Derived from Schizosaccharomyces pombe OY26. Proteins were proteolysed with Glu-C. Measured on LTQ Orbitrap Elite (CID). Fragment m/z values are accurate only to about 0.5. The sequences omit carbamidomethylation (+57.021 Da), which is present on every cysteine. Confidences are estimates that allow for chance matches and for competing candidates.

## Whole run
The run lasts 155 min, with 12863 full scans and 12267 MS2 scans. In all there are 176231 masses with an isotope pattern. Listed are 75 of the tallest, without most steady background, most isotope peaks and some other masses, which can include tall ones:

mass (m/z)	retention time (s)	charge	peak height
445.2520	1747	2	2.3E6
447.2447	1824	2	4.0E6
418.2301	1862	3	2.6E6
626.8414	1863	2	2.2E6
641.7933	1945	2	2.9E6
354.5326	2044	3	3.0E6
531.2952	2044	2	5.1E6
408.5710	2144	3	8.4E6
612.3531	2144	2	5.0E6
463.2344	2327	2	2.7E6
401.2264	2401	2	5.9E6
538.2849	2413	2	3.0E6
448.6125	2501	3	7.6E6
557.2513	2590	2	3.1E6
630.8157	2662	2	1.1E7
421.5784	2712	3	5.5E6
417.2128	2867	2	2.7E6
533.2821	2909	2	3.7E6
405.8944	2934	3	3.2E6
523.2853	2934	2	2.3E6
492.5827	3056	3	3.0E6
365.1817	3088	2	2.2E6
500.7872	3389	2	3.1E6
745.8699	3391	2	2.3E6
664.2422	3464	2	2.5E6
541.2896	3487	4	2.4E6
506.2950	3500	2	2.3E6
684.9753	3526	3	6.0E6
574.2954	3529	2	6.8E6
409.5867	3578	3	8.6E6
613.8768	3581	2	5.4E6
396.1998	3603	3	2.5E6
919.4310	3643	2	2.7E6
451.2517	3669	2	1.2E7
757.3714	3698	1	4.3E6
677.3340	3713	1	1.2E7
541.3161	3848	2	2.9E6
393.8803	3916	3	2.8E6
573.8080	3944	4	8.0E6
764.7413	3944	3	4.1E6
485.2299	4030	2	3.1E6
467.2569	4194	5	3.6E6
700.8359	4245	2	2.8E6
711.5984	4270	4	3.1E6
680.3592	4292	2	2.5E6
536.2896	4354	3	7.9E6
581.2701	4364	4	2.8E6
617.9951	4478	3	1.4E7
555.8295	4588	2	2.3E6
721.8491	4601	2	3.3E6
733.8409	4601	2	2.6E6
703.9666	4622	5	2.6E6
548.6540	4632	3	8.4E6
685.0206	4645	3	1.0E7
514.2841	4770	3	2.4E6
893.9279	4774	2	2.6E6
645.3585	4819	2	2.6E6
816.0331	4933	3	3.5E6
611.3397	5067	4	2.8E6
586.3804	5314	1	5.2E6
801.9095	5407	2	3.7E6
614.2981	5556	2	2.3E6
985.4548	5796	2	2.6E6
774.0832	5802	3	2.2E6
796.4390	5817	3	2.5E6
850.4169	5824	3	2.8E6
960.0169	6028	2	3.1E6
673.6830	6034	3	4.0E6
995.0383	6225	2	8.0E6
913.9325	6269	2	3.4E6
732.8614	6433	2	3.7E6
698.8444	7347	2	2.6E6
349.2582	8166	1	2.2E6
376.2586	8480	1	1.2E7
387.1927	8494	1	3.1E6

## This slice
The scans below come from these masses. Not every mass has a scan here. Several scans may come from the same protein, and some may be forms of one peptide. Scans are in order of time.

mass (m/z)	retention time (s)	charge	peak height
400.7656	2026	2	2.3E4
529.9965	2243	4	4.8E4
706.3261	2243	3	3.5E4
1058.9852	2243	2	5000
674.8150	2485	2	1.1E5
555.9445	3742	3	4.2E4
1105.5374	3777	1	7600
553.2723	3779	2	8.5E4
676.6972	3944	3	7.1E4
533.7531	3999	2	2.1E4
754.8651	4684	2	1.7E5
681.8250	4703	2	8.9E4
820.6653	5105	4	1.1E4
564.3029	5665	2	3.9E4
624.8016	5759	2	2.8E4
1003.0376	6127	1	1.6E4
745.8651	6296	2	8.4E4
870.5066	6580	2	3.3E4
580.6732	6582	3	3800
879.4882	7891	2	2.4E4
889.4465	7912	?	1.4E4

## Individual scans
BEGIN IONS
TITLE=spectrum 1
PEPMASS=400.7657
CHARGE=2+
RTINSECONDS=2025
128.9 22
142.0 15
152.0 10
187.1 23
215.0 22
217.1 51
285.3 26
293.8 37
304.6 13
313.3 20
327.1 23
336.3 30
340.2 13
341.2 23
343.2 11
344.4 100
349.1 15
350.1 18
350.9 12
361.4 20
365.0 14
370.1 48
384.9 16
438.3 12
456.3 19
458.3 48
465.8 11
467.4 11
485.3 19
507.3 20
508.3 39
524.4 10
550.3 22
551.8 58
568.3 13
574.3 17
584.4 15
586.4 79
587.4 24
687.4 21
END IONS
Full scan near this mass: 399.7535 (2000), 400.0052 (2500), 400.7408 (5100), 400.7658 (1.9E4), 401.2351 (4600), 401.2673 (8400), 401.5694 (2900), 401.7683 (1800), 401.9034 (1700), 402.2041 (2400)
Match: LTKLKPT - 95%
Source protein: SRP-independent targeting protein 3 homolog (pho88, O42940)
Peak labels:
m/z 344.4: y6^2+
m/z 586.4: y5
m/z 217.1: y2
m/z 458.3: y4
m/z 293.8: y5^2+
m/z 587.4: y5 isotope
m/z 187.1: a2
m/z 215.0: b2
m/z 687.4: y6
m/z 456.3: b4
m/z 584.4: b5
m/z 568.3: y5-H2O
m/z 438.3: b4-H2O
m/z 343.2: b3

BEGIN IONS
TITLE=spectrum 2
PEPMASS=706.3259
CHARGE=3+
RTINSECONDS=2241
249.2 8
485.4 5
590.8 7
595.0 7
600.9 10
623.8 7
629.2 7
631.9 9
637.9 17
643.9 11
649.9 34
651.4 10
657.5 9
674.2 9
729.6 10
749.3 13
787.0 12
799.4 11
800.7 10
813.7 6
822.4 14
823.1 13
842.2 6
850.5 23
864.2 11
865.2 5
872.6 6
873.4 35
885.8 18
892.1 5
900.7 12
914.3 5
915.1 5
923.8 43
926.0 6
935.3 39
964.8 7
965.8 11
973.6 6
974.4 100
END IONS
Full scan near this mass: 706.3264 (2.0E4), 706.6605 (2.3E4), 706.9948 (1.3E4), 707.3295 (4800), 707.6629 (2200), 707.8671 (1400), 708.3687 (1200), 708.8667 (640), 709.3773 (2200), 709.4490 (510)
Match: AVTTTADNKDEEKNDHVTE - 99%
Source protein: Cell wall biosynthesis/cell cycle regulator smi1 (smi1, O14362)
Peak labels:
m/z 974.4: y17^2+
m/z 923.8: y16^2+
m/z 935.3: b17^2+
m/z 873.4: y15^2+
m/z 649.9: y17^3+
m/z 885.8: b16^2+
m/z 822.4: y14^2+
m/z 787.0: y13^2+
m/z 729.6: y12^2+
m/z 657.5: b18^3+
m/z 249.2: y2
m/z 590.8: b16^3+
m/z 623.8: b17^3+
m/z 629.2: b12-H2O^2+
m/z 926.0: b17-H2O^2+
m/z 842.2: y7
m/z 485.4: y4

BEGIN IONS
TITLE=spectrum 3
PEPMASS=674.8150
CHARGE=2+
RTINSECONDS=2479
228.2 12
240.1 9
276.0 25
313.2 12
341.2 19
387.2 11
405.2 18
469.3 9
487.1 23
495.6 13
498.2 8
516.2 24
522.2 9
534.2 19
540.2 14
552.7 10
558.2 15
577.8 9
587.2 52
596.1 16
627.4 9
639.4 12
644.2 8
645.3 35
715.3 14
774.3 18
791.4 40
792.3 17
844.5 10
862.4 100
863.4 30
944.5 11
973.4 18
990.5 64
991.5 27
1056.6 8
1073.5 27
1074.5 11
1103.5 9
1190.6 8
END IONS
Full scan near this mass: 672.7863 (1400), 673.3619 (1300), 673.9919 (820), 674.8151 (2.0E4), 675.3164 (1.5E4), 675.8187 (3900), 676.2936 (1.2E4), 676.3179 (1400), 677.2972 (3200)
Match: ASSLQAQEEEKE - 99%
Source protein: Cell wall biosynthesis/cell cycle regulator smi1 (smi1, O14362)
Peak labels:
m/z 862.4: y7
m/z 990.5: y8
m/z 791.4: y6
m/z 645.3: y5-H2O
m/z 863.4: y7 isotope
m/z 1073.5: b10
m/z 991.5: y8 isotope
m/z 276.0: y2
m/z 516.2: y4-H2O
m/z 534.2: y4
m/z 341.2: b4-H2O
m/z 405.2: y3
m/z 774.3: y6-NH3
m/z 973.4: y8-NH3
m/z 792.3: y6 isotope
m/z 558.2: b6
m/z 540.2: b6-H2O
m/z 639.4: y11^2+
m/z 228.2: b3-H2O
m/z 1074.5: b10 isotope
m/z 944.5: b9
m/z 387.2: y3-H2O or y6-H2O^2+
m/z 1103.5: y9
m/z 469.3: b5-H2O
m/z 1190.6: y10

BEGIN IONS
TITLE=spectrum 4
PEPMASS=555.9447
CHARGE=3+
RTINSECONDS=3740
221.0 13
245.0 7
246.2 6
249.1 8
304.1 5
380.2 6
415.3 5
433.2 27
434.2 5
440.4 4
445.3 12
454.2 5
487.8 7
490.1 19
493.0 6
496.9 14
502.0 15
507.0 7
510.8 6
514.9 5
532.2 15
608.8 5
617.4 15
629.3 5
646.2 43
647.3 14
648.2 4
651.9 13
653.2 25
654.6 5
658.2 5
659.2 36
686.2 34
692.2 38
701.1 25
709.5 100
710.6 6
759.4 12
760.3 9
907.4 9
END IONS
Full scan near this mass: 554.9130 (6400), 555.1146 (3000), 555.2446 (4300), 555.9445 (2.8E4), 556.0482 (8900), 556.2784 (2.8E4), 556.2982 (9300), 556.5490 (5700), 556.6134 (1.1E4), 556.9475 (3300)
Match: TFDGRATSALNVERE - 99%
Source protein: Nucleoporin nsp1 (nsp1, Q10168)
Peak labels:
m/z 709.5: y13^2+
m/z 646.2: y5
m/z 433.2: y3
m/z 502.0: b10-H2O^2+ or b10-NH3^2+
m/z 532.2: y4
m/z 617.4: b12^2+
m/z 647.3: y5 isotope
m/z 221.0: a2
m/z 651.9: y12^2+
m/z 445.3: b9-H2O^2+
m/z 759.4: y6
m/z 907.4: b9
m/z 249.1: b2
m/z 510.8: b10^2+
m/z 380.2: y6^2+
m/z 454.2: b9^2+
m/z 304.1: y2
m/z 434.2: y3 isotope
m/z 629.3: y5-NH3

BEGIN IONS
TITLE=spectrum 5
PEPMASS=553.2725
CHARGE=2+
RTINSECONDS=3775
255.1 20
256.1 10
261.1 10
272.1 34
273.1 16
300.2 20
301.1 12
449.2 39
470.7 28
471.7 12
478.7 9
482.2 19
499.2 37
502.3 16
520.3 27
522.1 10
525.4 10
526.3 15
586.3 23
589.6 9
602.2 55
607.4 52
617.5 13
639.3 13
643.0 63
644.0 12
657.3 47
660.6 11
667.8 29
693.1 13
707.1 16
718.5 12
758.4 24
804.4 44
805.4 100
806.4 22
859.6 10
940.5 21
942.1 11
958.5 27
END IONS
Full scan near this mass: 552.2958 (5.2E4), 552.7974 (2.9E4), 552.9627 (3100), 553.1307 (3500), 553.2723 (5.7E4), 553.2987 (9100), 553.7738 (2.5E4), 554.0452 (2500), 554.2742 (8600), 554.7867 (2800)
Match: TSNPVSATTVE - 99%
Source protein: Cell wall biosynthesis/cell cycle regulator smi1 (smi1, O14362)
Peak labels:
m/z 607.4: y6
m/z 657.3: b7
m/z 449.2: y4
m/z 499.2: b5
m/z 958.5: b10
m/z 520.3: y5
m/z 758.4: b8
m/z 586.3: b6
m/z 940.5: b10-H2O
m/z 482.2: b5-NH3
m/z 502.3: y5-H2O
m/z 639.3: b7-H2O

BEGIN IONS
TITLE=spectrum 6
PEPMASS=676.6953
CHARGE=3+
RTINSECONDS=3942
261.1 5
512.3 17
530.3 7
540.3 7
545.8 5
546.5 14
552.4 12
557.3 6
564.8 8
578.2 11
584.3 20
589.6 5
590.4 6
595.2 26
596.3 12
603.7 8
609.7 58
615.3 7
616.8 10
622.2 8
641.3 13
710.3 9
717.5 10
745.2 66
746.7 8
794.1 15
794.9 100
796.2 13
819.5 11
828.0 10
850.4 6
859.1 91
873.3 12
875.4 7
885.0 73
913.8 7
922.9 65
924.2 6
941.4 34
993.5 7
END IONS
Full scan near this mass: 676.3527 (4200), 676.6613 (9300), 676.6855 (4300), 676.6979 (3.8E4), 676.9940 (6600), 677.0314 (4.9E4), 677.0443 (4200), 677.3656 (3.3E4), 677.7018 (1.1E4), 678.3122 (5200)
Match: no peptide assigned

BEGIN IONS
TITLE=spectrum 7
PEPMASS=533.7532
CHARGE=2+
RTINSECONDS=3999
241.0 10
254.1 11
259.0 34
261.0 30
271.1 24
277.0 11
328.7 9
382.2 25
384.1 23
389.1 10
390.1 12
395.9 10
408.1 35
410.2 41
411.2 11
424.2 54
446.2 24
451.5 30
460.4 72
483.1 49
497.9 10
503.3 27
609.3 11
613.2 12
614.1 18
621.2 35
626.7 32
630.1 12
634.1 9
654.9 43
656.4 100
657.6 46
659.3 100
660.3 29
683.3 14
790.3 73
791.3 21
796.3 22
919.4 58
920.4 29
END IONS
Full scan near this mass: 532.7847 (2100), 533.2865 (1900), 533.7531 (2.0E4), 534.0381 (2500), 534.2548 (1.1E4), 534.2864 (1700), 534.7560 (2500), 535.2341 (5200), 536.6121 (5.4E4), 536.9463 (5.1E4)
Match: NRIFQMEE - 99%
Source protein: Nucleoporin nsp1 (nsp1, Q10168)
Peak labels:
m/z 659.3: b5
m/z 790.3: b6
m/z 460.4: b7^2+
m/z 919.4: b7
m/z 408.1: y3
m/z 660.3: b5 isotope
m/z 920.4: b7 isotope
m/z 503.3: a4
m/z 271.1: b2
m/z 384.1: b3
m/z 796.3: y6
m/z 791.3: b6 isotope
m/z 683.3: y5
m/z 390.1: y3-H2O
m/z 254.1: b2-NH3
m/z 277.0: y2

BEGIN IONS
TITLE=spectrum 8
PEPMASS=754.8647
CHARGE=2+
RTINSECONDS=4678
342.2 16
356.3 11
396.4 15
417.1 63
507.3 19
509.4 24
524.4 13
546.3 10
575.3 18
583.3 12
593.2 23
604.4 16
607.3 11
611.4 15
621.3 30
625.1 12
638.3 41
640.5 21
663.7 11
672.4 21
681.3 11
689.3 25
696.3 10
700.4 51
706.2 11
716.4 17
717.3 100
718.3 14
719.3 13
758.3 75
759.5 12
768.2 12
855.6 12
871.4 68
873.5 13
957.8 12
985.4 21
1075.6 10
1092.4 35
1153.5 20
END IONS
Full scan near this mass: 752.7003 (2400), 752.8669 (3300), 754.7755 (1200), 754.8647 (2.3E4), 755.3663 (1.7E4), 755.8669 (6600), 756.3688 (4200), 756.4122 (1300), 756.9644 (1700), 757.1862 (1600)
Match: INQPANLPDEPTAE - 90%
Source protein: Cell wall biosynthesis/cell cycle regulator smi1 (smi1, O14362)
Peak labels:
m/z 758.3: y7
m/z 871.4: y8
m/z 417.1: y4
m/z 638.3: b6
m/z 1092.4: b10
m/z 621.3: b6-NH3
m/z 985.4: y9
m/z 1153.5: y11
m/z 507.3: b5-NH3
m/z 546.3: y5

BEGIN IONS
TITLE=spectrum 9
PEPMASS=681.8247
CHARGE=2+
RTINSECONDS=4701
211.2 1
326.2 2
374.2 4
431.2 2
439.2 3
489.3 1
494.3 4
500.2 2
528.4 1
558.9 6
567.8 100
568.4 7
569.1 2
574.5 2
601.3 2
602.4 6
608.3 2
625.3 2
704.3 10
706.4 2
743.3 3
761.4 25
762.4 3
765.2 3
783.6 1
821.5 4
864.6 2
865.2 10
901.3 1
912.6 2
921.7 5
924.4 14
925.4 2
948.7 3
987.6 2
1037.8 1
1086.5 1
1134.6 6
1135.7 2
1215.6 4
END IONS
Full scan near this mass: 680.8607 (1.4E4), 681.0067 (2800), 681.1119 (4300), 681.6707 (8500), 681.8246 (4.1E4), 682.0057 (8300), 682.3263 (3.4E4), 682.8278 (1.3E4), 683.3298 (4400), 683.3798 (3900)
Match: DIPLYGPSKDEE - 99%
Source protein: Cell wall biosynthesis/cell cycle regulator smi1 (smi1, O14362)
Peak labels:
m/z 567.8: y10^2+
m/z 761.4: y7
m/z 924.4: y8
m/z 704.3: y6
m/z 602.4: b5
m/z 1134.6: y10
m/z 558.9: y10-H2O^2+
m/z 1215.6: b11
m/z 374.2: y3-H2O
m/z 439.2: b4
m/z 762.4: y7 isotope
m/z 743.3: y7-H2O
m/z 608.3: b11^2+
m/z 925.4: y8 isotope
m/z 326.2: b3
m/z 1135.7: y10 isotope
m/z 1086.5: b10

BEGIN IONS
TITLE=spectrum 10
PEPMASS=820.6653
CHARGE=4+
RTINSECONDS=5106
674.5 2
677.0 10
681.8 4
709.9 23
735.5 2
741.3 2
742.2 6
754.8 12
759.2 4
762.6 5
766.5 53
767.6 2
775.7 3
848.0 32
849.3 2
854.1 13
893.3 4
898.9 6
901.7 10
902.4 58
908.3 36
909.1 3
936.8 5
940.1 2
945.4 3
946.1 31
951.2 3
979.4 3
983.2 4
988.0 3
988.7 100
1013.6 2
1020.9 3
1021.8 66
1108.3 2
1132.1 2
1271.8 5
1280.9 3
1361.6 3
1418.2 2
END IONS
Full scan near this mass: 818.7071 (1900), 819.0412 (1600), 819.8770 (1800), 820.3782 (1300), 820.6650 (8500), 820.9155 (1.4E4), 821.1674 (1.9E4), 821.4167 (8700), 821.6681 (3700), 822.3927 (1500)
Match: no reliable match

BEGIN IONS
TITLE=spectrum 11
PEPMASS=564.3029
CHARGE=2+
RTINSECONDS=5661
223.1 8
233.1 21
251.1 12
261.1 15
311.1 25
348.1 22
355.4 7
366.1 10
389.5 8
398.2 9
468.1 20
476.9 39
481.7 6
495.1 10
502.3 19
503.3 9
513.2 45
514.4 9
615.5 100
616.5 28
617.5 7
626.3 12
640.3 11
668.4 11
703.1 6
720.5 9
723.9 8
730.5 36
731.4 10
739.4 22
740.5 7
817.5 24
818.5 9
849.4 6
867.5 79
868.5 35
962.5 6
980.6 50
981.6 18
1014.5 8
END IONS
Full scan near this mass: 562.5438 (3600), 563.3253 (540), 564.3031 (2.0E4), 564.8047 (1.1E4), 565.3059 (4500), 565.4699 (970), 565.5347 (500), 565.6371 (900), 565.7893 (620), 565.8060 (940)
Match: LFKLLDSYE - 99%
Source protein: Nucleoporin nsp1 (nsp1, Q10168)
Peak labels:
m/z 615.5: b5
m/z 867.5: y7
m/z 980.6: b8
m/z 513.2: y4
m/z 730.5: b6
m/z 868.5: y7 isotope
m/z 616.5: b5 isotope
m/z 311.1: y2
m/z 817.5: b7
m/z 739.4: y6
m/z 233.1: a2
m/z 502.3: b4
m/z 981.6: b8 isotope
m/z 261.1: b2
m/z 626.3: y5
m/z 495.1: y4-H2O
m/z 731.4: b6 isotope
m/z 398.2: y3
m/z 818.5: b7 isotope
m/z 514.4: y4 isotope
m/z 1014.5: y8
m/z 740.5: y6 isotope
m/z 849.4: y7-H2O
m/z 962.5: b8-H2O

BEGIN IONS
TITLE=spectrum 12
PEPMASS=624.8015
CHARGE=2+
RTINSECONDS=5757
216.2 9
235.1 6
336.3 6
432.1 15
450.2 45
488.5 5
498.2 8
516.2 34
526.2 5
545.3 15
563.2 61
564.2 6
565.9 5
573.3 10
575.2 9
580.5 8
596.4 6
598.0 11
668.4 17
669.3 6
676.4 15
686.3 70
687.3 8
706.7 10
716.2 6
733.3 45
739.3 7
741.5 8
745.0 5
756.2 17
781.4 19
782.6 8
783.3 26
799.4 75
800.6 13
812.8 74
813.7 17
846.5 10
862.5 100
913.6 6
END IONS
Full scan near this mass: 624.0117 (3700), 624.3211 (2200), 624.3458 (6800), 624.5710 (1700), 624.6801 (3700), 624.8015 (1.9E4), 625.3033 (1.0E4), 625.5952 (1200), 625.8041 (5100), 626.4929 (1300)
Match: ADTDLGLINTSE - 99%
Source protein: Cell wall biosynthesis/cell cycle regulator smi1 (smi1, O14362)
Peak labels:
m/z 799.4: b8
m/z 686.3: b7
m/z 563.2: y5
m/z 733.3: y7
m/z 450.2: y4
m/z 516.2: b5
m/z 781.4: b8-H2O
m/z 432.1: y4-H2O
m/z 676.4: y6
m/z 545.3: y5-H2O or a6
m/z 800.6: b8 isotope
m/z 846.5: y8
m/z 573.3: b6
m/z 782.6: b8-H2O isotope
m/z 498.2: b5-H2O
m/z 687.3: b7 isotope
m/z 913.6: b9
m/z 336.3: y3
m/z 564.2: y5 isotope
m/z 235.1: y2

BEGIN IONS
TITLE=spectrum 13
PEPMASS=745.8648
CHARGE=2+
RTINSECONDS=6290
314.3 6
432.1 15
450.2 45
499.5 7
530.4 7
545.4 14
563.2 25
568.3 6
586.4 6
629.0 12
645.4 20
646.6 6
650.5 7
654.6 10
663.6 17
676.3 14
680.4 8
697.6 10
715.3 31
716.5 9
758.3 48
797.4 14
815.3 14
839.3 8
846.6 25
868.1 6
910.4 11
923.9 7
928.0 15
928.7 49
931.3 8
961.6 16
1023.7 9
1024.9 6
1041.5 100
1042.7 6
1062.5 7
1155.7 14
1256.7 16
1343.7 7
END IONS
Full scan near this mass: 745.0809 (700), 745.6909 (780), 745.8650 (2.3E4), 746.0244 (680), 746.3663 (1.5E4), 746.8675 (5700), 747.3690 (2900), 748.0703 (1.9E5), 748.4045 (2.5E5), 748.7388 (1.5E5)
Relative to scan 12, this peptide measures about 242.13 Da heavier. Recurring here: that scan's y4, y5, y6 and y8. Shifted by that mass: that scan's b5 to 758.3 (b7 here), b6 to 815.3 (b8 here), b7 to 928.7 (b9 here), b8 to 1041.5 (b10 here), b9 to 1155.7 (b11 here).
Match: LEADTDLGLINTSE - 99%
Source protein: Cell wall biosynthesis/cell cycle regulator smi1 (smi1, O14362)
Peak labels:
m/z 1041.5: b10
m/z 928.7: b9
m/z 758.3: b7
m/z 450.2: y4
m/z 563.2: y5
m/z 846.6: y8
m/z 645.4: b6
m/z 961.6: y9
m/z 1256.7: b12
m/z 432.1: y4-H2O
m/z 545.4: y5-H2O
m/z 676.3: y6
m/z 815.3: b8
m/z 797.4: b8-H2O
m/z 1155.7: b11
m/z 910.4: b9-H2O
m/z 1023.7: b10-H2O
m/z 1062.5: y10
m/z 530.4: b5
m/z 1343.7: b13
m/z 314.3: b3
m/z 1042.7: b10 isotope
m/z 1024.9: b10-H2O isotope

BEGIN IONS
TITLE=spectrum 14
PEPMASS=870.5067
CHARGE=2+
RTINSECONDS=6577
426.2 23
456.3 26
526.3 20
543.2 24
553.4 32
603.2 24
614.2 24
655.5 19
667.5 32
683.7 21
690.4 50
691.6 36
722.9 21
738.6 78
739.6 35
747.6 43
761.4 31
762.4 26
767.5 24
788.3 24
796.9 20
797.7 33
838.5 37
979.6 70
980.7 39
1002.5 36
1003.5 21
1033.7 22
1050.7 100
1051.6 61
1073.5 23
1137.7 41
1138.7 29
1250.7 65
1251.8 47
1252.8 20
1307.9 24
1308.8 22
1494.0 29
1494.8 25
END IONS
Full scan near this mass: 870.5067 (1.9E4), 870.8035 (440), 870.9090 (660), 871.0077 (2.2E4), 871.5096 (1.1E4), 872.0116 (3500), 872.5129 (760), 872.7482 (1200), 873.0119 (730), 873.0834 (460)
Match: IVKVLNAQLASLGWVE - 99%
Source protein: Nucleoporin nsp1 (nsp1, Q10168)
Peak labels:
m/z 1050.7: b10
m/z 738.6: b7
m/z 979.6: b9
m/z 1250.7: b12
m/z 1051.6: b10 isotope
m/z 690.4: y6
m/z 1251.8: b12 isotope
m/z 747.6: b14^2+
m/z 1137.7: b11
m/z 980.7: b9 isotope
m/z 1002.5: y9
m/z 739.6: b7 isotope
m/z 667.5: b6
m/z 553.4: b5
m/z 761.4: y7
m/z 1138.7: b11 isotope
m/z 1494.0: b14
m/z 1494.8: b14 isotope
m/z 603.2: y5
m/z 1307.9: b13
m/z 1073.5: y10
m/z 1308.8: b13 isotope
m/z 1033.7: b10-NH3
m/z 1003.5: y9 isotope

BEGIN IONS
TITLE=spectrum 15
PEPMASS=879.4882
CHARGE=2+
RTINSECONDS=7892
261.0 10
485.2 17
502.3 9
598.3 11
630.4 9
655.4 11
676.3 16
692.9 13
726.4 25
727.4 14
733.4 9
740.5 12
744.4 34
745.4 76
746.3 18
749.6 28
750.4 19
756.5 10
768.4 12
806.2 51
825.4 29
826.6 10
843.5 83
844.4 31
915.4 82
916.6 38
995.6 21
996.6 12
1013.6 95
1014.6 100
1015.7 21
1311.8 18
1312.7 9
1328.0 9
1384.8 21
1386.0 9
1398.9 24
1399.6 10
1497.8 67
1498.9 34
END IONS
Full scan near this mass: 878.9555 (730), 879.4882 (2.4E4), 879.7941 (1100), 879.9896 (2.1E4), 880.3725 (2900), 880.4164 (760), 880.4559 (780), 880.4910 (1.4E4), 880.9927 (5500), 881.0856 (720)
Match: VIFSPSIVGIDQAGILE - 99%
Source protein: Actin-like protein arp5 (arp5, Q9Y7X8)
Peak labels:
m/z 1014.6: y10
m/z 1013.6: b10
m/z 843.5: b8
m/z 915.4: y9
m/z 745.4: y7
m/z 1497.8: b15
m/z 916.6: y9 isotope
m/z 744.4: b7
m/z 1498.9: b15 isotope
m/z 844.4: b8 isotope
m/z 825.4: b8-H2O
m/z 726.4: b7-H2O
m/z 1398.9: y14
m/z 1384.8: b14
m/z 1015.7: y10 isotope
m/z 995.6: b10-H2O
m/z 1311.8: y13
m/z 746.3: y7 isotope
m/z 826.6: b8-H2O isotope
m/z 261.0: y2
m/z 1312.7: y13 isotope
m/z 1386.0: b14 isotope
m/z 502.3: y5
m/z 630.4: y6

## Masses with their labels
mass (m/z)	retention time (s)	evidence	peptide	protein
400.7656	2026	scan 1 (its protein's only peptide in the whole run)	LTKLKPT	pho88 (rests on one peptide)
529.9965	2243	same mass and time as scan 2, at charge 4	AVTTTADNKDEEKNDHVTE	smi1
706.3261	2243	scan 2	AVTTTADNKDEEKNDHVTE	smi1
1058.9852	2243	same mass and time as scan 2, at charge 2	AVTTTADNKDEEKNDHVTE	smi1
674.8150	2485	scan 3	ASSLQAQEEEKE	smi1
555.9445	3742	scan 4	TFDGRATSALNVERE	nsp1
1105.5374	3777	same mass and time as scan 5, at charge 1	TSNPVSATTVE	smi1
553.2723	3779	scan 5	TSNPVSATTVE	smi1
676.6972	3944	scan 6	not assigned	-
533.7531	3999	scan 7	NRIFQMEE	nsp1
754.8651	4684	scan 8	INQPANLPDEPTAE	smi1
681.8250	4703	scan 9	DIPLYGPSKDEE	smi1
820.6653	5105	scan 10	not assigned	-
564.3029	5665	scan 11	LFKLLDSYE	nsp1
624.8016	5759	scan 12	ADTDLGLINTSE	smi1
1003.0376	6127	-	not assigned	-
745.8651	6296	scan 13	LEADTDLGLINTSE	smi1
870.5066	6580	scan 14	IVKVLNAQLASLGWVE	nsp1
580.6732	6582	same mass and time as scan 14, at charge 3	IVKVLNAQLASLGWVE	nsp1
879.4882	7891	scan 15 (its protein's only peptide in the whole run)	VIFSPSIVGIDQAGILE	arp5 (rests on one peptide)
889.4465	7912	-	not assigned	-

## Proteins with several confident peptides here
- Scans 2, 3, 5, 8, 9, 12 and 13: 7 peptides of Cell wall biosynthesis/cell cycle regulator smi1 (smi1, O14362). These scans cover residues 398-409, 416-473 and 484-495 of its 504 residues.
- Scans 4, 7, 11 and 14: 4 peptides of Nucleoporin nsp1 (nsp1, Q10168). These scans cover residues 494-502, 507-521 and 561-584 of its 598 residues.